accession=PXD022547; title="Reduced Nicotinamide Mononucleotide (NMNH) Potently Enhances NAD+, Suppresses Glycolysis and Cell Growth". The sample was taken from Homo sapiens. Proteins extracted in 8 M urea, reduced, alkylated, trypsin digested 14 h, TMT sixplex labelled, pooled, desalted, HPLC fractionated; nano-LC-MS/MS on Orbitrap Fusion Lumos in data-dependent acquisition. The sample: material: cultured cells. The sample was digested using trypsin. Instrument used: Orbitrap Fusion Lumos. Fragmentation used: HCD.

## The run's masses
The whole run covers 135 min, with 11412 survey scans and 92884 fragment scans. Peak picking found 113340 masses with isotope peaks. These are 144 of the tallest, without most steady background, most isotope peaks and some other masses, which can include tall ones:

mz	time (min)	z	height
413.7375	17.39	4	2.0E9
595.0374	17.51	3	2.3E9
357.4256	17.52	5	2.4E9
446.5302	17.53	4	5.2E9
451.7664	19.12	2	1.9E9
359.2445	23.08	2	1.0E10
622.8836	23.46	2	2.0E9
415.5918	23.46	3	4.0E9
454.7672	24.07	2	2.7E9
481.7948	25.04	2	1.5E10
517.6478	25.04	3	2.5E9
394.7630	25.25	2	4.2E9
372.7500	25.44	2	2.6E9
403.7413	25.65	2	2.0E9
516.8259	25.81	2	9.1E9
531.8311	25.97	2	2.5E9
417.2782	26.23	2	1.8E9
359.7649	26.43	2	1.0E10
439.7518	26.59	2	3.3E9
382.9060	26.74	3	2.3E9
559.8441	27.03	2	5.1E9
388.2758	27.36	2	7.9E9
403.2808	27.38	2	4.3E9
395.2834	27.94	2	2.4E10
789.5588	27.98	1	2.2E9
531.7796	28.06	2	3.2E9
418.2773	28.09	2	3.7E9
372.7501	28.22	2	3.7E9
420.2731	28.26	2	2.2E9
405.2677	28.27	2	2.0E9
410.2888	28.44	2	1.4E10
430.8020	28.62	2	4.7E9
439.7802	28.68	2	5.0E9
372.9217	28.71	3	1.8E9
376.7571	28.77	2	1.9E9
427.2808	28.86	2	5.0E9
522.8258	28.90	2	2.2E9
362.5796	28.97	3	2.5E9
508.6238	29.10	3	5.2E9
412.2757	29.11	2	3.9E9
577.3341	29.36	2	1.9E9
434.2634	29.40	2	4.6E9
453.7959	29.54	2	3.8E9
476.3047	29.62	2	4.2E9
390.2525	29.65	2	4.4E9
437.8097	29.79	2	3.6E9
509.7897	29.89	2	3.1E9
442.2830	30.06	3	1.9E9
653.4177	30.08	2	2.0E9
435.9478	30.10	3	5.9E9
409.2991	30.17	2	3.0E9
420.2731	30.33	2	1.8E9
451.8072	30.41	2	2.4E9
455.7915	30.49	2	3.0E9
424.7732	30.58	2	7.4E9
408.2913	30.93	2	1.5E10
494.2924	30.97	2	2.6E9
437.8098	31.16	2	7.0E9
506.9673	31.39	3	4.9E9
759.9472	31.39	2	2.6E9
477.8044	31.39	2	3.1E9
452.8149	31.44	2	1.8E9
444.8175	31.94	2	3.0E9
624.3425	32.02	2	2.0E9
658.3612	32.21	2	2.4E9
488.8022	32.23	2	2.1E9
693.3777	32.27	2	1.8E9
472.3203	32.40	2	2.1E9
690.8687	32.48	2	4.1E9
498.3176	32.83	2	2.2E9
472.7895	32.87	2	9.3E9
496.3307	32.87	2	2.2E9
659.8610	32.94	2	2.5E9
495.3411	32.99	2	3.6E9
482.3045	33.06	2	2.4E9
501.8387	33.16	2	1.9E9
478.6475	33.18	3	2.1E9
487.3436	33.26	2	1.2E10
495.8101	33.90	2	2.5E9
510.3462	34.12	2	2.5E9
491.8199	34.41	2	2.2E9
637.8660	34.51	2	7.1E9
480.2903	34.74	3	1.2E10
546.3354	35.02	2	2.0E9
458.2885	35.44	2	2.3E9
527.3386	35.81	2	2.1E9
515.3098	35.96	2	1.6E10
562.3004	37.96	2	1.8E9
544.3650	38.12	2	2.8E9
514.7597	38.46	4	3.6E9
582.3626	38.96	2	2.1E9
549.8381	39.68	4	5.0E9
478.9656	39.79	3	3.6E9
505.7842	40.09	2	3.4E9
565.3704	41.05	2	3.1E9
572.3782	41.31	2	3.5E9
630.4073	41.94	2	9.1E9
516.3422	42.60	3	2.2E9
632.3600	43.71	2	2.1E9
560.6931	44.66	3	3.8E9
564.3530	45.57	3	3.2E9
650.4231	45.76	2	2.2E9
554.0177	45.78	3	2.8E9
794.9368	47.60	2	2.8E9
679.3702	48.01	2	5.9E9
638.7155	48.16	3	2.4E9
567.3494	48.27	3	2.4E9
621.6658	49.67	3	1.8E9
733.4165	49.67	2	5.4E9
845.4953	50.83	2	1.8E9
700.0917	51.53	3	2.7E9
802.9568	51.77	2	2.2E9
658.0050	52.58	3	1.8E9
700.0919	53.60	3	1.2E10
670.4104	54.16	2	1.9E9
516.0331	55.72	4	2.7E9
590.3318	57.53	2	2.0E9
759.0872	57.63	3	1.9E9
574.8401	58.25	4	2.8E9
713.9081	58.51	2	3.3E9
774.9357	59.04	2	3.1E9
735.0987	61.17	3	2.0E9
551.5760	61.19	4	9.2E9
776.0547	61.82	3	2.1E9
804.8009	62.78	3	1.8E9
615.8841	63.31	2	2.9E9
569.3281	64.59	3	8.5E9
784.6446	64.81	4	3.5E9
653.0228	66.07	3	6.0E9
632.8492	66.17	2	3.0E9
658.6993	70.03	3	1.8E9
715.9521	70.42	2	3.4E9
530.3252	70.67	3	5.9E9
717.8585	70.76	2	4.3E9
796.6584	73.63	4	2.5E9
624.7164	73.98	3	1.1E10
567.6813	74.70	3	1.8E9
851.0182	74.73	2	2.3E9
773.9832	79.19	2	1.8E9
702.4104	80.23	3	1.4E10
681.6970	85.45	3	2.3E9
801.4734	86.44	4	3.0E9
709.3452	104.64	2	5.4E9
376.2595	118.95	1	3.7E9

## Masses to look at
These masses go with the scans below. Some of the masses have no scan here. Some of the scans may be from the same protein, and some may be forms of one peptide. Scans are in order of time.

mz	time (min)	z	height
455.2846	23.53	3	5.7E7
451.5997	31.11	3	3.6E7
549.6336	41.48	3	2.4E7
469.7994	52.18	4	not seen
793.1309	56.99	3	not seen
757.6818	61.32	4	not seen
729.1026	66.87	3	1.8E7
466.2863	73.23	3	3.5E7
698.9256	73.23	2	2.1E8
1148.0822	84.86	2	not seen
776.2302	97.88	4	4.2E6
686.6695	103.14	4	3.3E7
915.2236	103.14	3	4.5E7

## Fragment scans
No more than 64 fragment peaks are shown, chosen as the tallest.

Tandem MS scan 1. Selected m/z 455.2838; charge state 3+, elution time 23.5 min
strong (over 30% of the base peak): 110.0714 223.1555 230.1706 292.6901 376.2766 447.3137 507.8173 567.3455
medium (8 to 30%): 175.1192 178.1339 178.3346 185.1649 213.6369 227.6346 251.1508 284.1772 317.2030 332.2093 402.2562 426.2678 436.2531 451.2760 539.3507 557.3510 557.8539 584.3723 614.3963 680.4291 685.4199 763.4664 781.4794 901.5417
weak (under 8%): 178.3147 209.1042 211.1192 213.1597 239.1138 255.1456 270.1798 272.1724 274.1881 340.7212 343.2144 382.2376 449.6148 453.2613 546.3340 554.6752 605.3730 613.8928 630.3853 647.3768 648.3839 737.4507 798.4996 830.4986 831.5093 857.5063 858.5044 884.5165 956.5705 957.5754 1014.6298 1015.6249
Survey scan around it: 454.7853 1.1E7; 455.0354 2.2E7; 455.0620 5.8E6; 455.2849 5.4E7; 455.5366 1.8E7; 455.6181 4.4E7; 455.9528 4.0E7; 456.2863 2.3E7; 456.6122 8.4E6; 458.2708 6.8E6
Sequences that fit: {"HLVLAGGSK(tmt)PR": "99%"}
From: Transcription elongation factor SPT5 (SUPT5H, O00267)
Peak labels: 110.0714 (H immonium), 230.1706 (cleaved tag), 223.1555 (a2), 507.8173 (y8++), 251.1508 (b2), 557.3510 (y9++), 901.5417 (y7), 175.1192 (y1), 451.2760 (y7++), 332.2093 (b3-H2O), 613.8928 (y10++), 648.3839 (b7), 1014.6298 (y8), 831.5093 (y6 iso1), 255.1456 (y2-NH3), 830.4986 (y6), 884.5165 (y7-NH3), 272.1724 (y2)

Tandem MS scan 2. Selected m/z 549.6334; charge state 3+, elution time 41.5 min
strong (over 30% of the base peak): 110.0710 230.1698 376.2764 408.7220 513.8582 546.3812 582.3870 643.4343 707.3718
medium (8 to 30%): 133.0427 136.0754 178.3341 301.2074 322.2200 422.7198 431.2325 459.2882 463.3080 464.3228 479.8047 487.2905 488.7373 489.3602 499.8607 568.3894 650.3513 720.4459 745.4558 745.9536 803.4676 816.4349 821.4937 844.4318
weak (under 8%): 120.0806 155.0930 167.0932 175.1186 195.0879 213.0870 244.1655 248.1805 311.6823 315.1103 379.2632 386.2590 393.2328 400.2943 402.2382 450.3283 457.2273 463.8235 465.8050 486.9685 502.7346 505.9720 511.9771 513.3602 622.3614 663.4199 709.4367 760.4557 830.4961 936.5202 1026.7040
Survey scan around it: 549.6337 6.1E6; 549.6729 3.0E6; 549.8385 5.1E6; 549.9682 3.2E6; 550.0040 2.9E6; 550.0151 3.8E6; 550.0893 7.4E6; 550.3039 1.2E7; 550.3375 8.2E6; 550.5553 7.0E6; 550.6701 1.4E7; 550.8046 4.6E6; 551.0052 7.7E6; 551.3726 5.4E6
Sequences that fit: {"(tmt)-AWYGHC(cam)PGLK(tmt)": "99%"}
From: Pyruvate dehydrogenase E1 component subunit beta, mitochondrial (PDHB, P11177)
Peak labels: 643.4343 (y4), 707.3718 (b4), 110.0710 (H immonium), 230.1698 (cleaved tag), 376.2764 (y1), 546.3812 (y3), 844.4318 (b5), 422.7198 (b5++), 650.3513 (b3), 816.4349 (a5), 487.2905 (b2), 459.2882 (a2), 136.0754 (Y immonium), 803.4676 (y5), 489.3602 (y2), 301.2074 (b1), 133.0427 (C(cam) immonium), 322.2200 (y4++), 622.3614 (a3), 402.2382 (y5++), 315.1103 (C(cam)PG internal), 502.7346 (b6++), 195.0879 (GH internal), 167.0932 (GH-CO internal)

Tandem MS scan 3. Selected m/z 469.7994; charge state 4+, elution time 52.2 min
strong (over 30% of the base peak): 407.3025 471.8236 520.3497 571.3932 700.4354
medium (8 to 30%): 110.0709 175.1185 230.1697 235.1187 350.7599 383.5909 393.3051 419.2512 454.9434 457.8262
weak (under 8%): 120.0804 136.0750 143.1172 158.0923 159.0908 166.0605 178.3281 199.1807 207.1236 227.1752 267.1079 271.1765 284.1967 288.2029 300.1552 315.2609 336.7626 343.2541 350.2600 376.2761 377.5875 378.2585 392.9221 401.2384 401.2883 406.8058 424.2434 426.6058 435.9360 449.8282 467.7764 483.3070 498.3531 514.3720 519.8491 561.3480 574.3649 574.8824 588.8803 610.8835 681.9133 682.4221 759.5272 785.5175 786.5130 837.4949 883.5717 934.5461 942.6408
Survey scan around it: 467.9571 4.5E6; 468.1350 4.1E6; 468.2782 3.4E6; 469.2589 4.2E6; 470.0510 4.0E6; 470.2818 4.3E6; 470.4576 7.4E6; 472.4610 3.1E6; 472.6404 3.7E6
Sequences that fit: {"(tmt)-LK(tmt)LEPHEGLLLR": "99%"}
From: Amino acid transporter heavy chain SLC3A2 (SLC3A2, P08195)
Peak labels: 471.8236 (b4++), 520.3497 (b5++), 700.4354 (y6), 571.3932 (y5), 407.3025 (b3++), 110.0709 (H immonium), 350.7599 (b2++), 175.1185 (y1), 230.1697 (cleaved tag), 419.2512 (y7++), 454.9434 (b8+++), 235.1187 (PH internal), 401.2883 (y3), 837.4949 (y7), 467.7764 (y8++), 392.9221 (b6+++), 207.1236 (PH-CO internal), 588.8803 (b6++), 682.4221 (y6-H2O), 288.2029 (y2), 271.1765 (y2-NH3), 435.9360 (b7+++), 514.3720 (y4), 934.5461 (y8), 300.1552 (EGL internal), 343.2541 (b1), 284.1967 (GLL internal), 681.9133 (b8++), 199.1807 (LL-CO internal), 942.6408 (b4), 158.0923 (y1-NH3), 315.2609 (a1), 227.1752 (LL internal), 267.1079 (HE internal)

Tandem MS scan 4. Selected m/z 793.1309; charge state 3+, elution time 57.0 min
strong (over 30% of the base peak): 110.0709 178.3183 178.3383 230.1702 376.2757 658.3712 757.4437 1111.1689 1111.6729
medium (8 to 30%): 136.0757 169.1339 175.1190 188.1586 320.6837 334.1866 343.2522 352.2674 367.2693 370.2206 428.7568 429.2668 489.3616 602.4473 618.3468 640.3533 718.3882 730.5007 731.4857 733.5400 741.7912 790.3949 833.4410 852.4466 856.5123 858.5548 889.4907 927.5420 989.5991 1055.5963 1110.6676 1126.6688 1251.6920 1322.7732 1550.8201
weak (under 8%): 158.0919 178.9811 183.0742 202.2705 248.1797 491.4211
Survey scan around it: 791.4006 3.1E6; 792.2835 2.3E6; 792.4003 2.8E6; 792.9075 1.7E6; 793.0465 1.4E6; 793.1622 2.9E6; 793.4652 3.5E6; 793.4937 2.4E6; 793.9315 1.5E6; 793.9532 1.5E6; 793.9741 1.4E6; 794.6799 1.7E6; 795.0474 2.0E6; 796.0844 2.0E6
Sequences that fit: {"(tmt)-AAGQTVVAQPVHMQQLLK(tmt)": "99%"}
From: E1A-binding protein p400 (EP400, Q96L91)
Peak labels: 230.1702 (cleaved tag), 110.0709 (H immonium), 376.2757 (y1), 658.3712 (b5), 757.4437 (b6), 856.5123 (b7), 1055.5963 (b9), 989.5991 (y6), 927.5420 (b8), 858.5548 (y5), 489.3616 (y2), 602.4473 (y3), 1126.6688 (y7), 730.5007 (y4), 334.1866 (PVH internal), 640.3533 (b5-H2O), 1322.7732 (y9), 429.2668 (b3)

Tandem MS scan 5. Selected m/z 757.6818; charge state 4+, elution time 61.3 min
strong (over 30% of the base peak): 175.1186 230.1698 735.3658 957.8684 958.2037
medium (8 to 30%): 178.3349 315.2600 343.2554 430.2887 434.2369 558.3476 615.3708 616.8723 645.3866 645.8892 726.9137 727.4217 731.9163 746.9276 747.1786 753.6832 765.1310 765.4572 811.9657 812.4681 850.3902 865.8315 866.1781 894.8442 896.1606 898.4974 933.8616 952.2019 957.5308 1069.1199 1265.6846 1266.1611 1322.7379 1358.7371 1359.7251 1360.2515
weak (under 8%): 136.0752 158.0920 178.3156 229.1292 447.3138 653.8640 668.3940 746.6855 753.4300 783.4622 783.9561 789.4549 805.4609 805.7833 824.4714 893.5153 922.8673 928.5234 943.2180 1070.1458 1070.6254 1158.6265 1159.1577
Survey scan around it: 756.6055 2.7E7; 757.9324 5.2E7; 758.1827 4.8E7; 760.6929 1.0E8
Sequences that fit: {"(tmt)-ISQGPYK(tmt)GYIGVVK(tmt)DATESTAR": "99%"}
From: Transcription elongation factor SPT5 (SUPT5H, O00267)
Peak labels: 230.1698 (cleaved tag), 735.3658 (y7), 175.1186 (y1), 343.2554 (b1), 315.2600 (a1), 434.2369 (y4), 727.4217 (b9++ iso1), 430.2887 (b2), 615.3708 (b4), 765.1310 (b15+++), 812.4681 (b11++ iso1), 731.9163 (y12++), 616.8723 (b7++), 645.8892 (b8++ iso1), 726.9137 (b9++), 753.6832 (precursor-NH3++++ iso1), 645.3866 (b8++), 811.9657 (b11++), 850.3902 (y8), 898.4974 (y15++), 558.3476 (b3), 753.4300 (precursor-NH3++++), 653.8640 (y10++), 136.0752 (Y immonium), 783.4622 (b10++), 158.0920 (y1-NH3), 229.1292 (y2-NH3)

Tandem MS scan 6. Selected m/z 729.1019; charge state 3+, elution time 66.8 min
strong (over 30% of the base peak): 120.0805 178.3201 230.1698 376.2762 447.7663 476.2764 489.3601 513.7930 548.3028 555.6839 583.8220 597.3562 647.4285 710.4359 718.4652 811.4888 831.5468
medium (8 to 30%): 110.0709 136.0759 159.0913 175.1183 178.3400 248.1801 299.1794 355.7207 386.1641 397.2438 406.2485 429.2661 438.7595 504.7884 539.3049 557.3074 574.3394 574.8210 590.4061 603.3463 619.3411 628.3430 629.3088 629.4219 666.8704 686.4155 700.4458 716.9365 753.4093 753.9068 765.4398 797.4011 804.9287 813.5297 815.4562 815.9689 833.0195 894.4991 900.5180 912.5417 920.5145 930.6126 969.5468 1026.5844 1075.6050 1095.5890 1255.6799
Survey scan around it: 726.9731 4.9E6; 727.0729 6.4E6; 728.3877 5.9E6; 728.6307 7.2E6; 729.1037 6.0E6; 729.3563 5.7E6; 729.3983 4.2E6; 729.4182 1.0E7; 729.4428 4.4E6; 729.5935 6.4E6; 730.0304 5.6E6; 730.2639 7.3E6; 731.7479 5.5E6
Sequences that fit: {"(tmt)-AQPAITTGGSAAVLAGTIK(tmt)": "99%"}
From: E1A-binding protein p400 (EP400, Q96L91)
Peak labels: 647.4285 (y4), 710.4359 (b5), 376.2762 (y1), 230.1698 (cleaved tag), 718.4652 (y5), 811.4888 (b6), 831.5468 (y6), 489.3601 (y2), 597.3562 (b4), 590.4061 (y3), 429.2661 (b2), 1255.6799 (b12), 969.5468 (b8), 629.4219 (y4-H2O), 912.5417 (b7), 1095.5890 (b10-H2O), 813.5297 (y6-H2O), 1026.5844 (b9), 700.4458 (y5-H2O), 930.6126 (y7)

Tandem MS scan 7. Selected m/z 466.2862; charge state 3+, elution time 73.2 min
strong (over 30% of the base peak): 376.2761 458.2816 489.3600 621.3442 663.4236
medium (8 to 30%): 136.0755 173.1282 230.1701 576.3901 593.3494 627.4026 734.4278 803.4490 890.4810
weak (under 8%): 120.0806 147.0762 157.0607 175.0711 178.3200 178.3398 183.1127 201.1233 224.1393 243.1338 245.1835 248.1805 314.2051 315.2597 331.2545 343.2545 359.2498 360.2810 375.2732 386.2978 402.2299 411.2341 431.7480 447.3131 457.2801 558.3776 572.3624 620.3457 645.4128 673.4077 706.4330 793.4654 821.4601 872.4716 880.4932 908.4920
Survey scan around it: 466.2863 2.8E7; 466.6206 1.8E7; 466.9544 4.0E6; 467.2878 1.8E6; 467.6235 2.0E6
Sequences that fit: {"(tmt)-LDYLSSLK(tmt)": "99%"}
From: Amino acid transporter heavy chain SLC3A2 (SLC3A2, P08195)
Peak labels: 458.2816 (b2), 621.3442 (b3), 376.2761 (y1), 663.4236 (y4), 489.3600 (y2), 576.3901 (y3), 734.4278 (b4), 593.3494 (a3), 230.1701 (cleaved tag), 136.0755 (Y immonium), 803.4490 (b5-H2O), 173.1282 (LS-CO internal), 890.4810 (b6-H2O), 706.4330 (a4), 821.4601 (b5), 343.2545 (b1), 645.4128 (y4-H2O), 908.4920 (b6), 315.2597 (a1), 147.0762 (SS-CO internal), 245.1835 (y2++), 201.1233 (LS internal), 558.3776 (y3-H2O), 175.0711 (SS internal), 880.4932 (a6), 359.2498 (y1-NH3), 793.4654 (a5), 183.1127 (LS-H2O internal), 157.0607 (SS-H2O internal)

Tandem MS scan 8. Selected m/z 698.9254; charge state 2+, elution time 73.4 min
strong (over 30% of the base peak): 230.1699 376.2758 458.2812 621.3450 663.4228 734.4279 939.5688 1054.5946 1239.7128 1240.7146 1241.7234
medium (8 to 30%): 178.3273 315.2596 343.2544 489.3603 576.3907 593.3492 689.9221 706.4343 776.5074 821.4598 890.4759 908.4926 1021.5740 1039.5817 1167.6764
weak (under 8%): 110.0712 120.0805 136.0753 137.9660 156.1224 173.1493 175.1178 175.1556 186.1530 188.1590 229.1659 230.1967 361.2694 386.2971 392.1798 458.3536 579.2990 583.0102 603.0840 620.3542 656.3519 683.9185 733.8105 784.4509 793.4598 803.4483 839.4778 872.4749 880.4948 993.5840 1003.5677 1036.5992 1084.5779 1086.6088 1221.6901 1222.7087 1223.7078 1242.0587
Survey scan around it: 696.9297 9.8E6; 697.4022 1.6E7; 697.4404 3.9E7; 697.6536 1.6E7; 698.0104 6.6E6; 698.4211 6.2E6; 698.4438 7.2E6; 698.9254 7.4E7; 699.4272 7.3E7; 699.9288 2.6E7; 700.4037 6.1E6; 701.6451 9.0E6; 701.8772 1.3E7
Same neutral mass as scan 7, in a different charge state and at about the same time. The peaks in common include that scan's b3, b4, b5, b6, y1, y2, y3 and y4.
Sequences that fit: {"(tmt)-LDYLSSLK(tmt)": "99%"}
From: Amino acid transporter heavy chain SLC3A2 (SLC3A2, P08195)
Peak labels: 458.2812 (b2), 230.1699 (cleaved tag), 939.5688 (y6), 663.4228 (y4), 376.2758 (y1), 734.4279 (b4), 621.3450 (b3), 1054.5946 (y7), 343.2544 (b1), 776.5074 (y5), 576.3907 (y3), 315.2596 (a1), 908.4926 (b6), 821.4598 (b5), 689.9221 (precursor-H2O++), 489.3603 (y2), 1021.5740 (b7), 890.4759 (b6-H2O), 706.4343 (a4), 593.3492 (a3), 1003.5677 (b7-H2O), 793.4598 (a5), 993.5840 (a7), 136.0753 (Y immonium), 803.4483 (b5-H2O), 880.4948 (a6), 392.1798 (DYL internal)

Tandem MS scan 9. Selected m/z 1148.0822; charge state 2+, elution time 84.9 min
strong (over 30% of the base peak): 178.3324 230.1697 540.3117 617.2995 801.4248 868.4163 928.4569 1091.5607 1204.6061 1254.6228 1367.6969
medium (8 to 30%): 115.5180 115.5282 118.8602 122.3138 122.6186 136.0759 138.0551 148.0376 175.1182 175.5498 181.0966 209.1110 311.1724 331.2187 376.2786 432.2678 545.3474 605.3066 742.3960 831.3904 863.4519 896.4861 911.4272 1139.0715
Sequences that fit: {"(tmt)-TTLC(cam)GTLDYLPPEMIEGR": "99%"}
From: Aurora kinase A (AURKA, O14965)
Peak labels: 928.4569 (y8), 230.1697 (cleaved tag), 1091.5607 (b8), 1204.6061 (y10), 1367.6969 (b10), 1254.6228 (b9), 1139.0715 (precursor-H2O++), 545.3474 (b3), 605.3066 (y5), 432.2678 (b2), 331.2187 (b1), 831.3904 (y7), 911.4272 (y8-NH3), 175.1182 (y1), 863.4519 (b6), 136.0759 (Y immonium)

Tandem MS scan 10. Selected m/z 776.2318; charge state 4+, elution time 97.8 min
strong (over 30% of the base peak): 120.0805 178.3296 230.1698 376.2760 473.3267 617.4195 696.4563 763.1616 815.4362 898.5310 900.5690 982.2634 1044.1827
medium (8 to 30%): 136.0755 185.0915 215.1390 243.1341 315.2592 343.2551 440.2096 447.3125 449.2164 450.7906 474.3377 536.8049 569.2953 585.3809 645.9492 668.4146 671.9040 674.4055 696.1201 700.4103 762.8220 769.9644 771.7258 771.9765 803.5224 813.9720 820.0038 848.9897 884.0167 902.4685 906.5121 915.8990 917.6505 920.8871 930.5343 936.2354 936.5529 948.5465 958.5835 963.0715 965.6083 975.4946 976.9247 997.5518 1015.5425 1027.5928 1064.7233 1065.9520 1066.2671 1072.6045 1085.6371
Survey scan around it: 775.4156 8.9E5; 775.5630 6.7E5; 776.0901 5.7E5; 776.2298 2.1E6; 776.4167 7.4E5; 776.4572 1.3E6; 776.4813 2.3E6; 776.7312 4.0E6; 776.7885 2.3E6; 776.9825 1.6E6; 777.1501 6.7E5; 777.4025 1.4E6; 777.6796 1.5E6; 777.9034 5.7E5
Sequences that fit: {"(tmt)-ILEDN(deam)SIPQVK(tmt)DIIFAIK(tmt)K(tmt)": "99%"}
From: Pyruvate dehydrogenase E1 component subunit beta, mitochondrial (PDHB, P11177)
Peak labels: 696.4563 (y12+++), 763.1616 (y14+++), 230.1698 (cleaved tag), 815.4362 (b5), 376.2760 (y1), 1044.1827 (y12++), 120.0805 (F immonium), 343.2551 (b1), 700.4103 (b4), 902.4685 (b6), 906.5121 (b12++), 1015.5425 (b7), 771.9765 (precursor-NH3++++), 645.9492 (y7++), 585.3809 (b3), 917.6505 (y4), 771.7258 (precursor-H2O++++), 1064.7233 (y5), 315.2592 (a1)

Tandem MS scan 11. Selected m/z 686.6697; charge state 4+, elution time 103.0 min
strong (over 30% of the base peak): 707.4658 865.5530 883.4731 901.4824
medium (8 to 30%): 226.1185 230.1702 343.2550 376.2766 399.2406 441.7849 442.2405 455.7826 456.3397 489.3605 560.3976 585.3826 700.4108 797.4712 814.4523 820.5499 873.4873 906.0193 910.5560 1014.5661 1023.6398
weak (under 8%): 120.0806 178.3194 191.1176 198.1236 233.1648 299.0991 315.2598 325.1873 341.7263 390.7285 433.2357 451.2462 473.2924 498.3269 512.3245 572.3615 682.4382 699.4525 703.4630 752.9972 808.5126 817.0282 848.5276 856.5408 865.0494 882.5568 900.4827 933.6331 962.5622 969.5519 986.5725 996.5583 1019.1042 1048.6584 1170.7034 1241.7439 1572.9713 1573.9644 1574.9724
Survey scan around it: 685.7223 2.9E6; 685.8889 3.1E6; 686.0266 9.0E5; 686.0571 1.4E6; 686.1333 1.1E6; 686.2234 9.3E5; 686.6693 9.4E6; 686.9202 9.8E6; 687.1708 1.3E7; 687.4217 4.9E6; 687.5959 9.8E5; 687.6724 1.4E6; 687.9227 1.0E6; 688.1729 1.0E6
Compared with scan 10, the neutral mass is about 358.25 Da lighter. Shared peaks include scan 10's b1, b3, b4 and y1.
Sequences that fit: {"(tmt)-ILEDNSIPQVK(tmt)DIIFAIK(tmt)": "99%"}
From: Pyruvate dehydrogenase E1 component subunit beta, mitochondrial (PDHB, P11177)
Peak labels: 865.5530 (y11++), 901.4824 (b6), 883.4731 (b6-H2O), 707.4658 (y4), 376.2766 (y1), 489.3605 (y2), 700.4108 (b4), 560.3976 (y3), 814.4523 (b5), 1014.5661 (b7), 797.4712 (PQVK(tmt)D internal), 820.5499 (y5), 585.3826 (b3), 873.4873 (a6), 230.1702 (cleaved tag), 910.5560 (PQVK(tmt)DI internal), 456.3397 (b2), 906.0193 (b12++), 226.1185 (PQ internal), 343.2550 (b1), 996.5583 (b7-H2O), 752.9972 (y9++), 986.5725 (a7), 703.4630 (y8++), 120.0806 (F immonium), 962.5622 (b13++), 817.0282 (y10++), 933.6331 (y6), 572.3615 (VK(tmt)D internal), 1048.6584 (y7), 315.2598 (a1), 325.1873 (PQV internal), 473.2924 (K(tmt)D internal), 1019.1042 (b14++), 808.5126 (y10-NH3++), 856.5408 (y11-H2O++), 198.1236 (PQ-CO internal)

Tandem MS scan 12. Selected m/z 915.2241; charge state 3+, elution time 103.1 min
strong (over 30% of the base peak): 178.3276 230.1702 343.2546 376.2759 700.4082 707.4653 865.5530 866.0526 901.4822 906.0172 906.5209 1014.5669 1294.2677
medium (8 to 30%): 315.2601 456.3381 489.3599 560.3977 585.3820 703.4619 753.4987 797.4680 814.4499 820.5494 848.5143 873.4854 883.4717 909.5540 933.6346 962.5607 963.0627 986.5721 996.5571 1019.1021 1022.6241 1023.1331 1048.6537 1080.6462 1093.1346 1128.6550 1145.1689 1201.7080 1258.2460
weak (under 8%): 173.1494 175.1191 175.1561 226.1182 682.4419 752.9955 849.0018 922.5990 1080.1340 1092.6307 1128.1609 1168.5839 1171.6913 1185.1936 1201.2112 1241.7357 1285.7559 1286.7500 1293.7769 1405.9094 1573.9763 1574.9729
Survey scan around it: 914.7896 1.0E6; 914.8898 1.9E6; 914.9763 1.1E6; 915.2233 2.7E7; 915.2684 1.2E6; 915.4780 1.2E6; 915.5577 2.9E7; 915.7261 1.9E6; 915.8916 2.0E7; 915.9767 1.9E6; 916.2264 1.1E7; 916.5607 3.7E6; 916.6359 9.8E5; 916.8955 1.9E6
The same neutral mass as scan 11, in a different charge state and at about the same time. Recurring here: scan 11's y3, y4, y5, y6, y7, y8++, y9++ and y11++.
Sequences that fit: {"(tmt)-ILEDNSIPQVK(tmt)DIIFAIK(tmt)": "99%"}
From: Pyruvate dehydrogenase E1 component subunit beta, mitochondrial (PDHB, P11177)
Peak labels: 866.0526 (y11++ iso1), 230.1702 (cleaved tag), 865.5530 (y11++), 906.5209 (b12++ iso1), 1014.5669 (b7), 901.4822 (b6), 906.0172 (b12++), 343.2546 (b1), 376.2759 (y1), 707.4653 (y4), 700.4082 (b4), 560.3977 (y3), 909.5540 (precursor-NH3+++), 820.5494 (y5), 315.2601 (a1), 456.3381 (b2), 963.0627 (b13++ iso1), 1023.1331 (y14++ iso1), 933.6346 (y6), 1019.1021 (b14++), 814.4499 (b5), 996.5571 (b7-H2O), 585.3820 (b3), 489.3599 (y2), 962.5607 (b13++), 1048.6537 (y7), 986.5721 (a7), 797.4680 (PQVK(tmt)D internal), 883.4717 (b6-H2O), 703.4619 (y8++), 873.4854 (a6), 1022.6241 (y14++), 1201.2112 (y17++), 1128.1609 (b16++), 1092.6307 (b15++), 226.1182 (PQ internal), 1405.9094 (y8), 752.9955 (y9++), 682.4419 (PQVK(tmt) internal)

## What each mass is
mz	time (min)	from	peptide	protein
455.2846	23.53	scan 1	HLVLAGGSK(tmt)PR	SUPT5H
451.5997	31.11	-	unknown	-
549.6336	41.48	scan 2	(tmt)-AWYGHC(cam)PGLK(tmt)	PDHB
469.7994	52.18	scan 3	(tmt)-LK(tmt)LEPHEGLLLR	SLC3A2
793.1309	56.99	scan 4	(tmt)-AAGQTVVAQPVHMQQLLK(tmt)	EP400
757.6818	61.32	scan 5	(tmt)-ISQGPYK(tmt)GYIGVVK(tmt)DATESTAR	SUPT5H
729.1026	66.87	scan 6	(tmt)-AQPAITTGGSAAVLAGTIK(tmt)	EP400
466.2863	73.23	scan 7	(tmt)-LDYLSSLK(tmt)	SLC3A2
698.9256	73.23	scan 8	(tmt)-LDYLSSLK(tmt)	SLC3A2
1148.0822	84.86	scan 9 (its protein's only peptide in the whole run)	(tmt)-TTLC(cam)GTLDYLPPEMIEGR	AURKA (rests on one peptide)
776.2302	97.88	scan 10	(tmt)-ILEDN(deam)SIPQVK(tmt)DIIFAIK(tmt)K(tmt)	PDHB
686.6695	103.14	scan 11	(tmt)-ILEDNSIPQVK(tmt)DIIFAIK(tmt)	PDHB
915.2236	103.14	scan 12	(tmt)-ILEDNSIPQVK(tmt)DIIFAIK(tmt)	PDHB

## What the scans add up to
- Scans 1 and 5: 2 peptides of Transcription elongation factor SPT5 (SUPT5H, O00267). These scans cover residues 642-652 and 712-733 of its 1087 residues.
- Scans 2, 10, 11 and 12: 3 peptides of Pyruvate dehydrogenase E1 component subunit beta, mitochondrial (PDHB, P11177). These scans cover residues 164-173 and 337-355 of its 359 residues.
- Scans 3, 7 and 8: 2 peptides of Amino acid transporter heavy chain SLC3A2 (SLC3A2, P08195). These scans cover residues 248-255 and 614-625 of its 630 residues.
- Scans 4 and 6: 2 peptides of E1A-binding protein p400 (EP400, Q96L91). These scans cover residues 2599-2617 and 2951-2968 of its 3159 residues.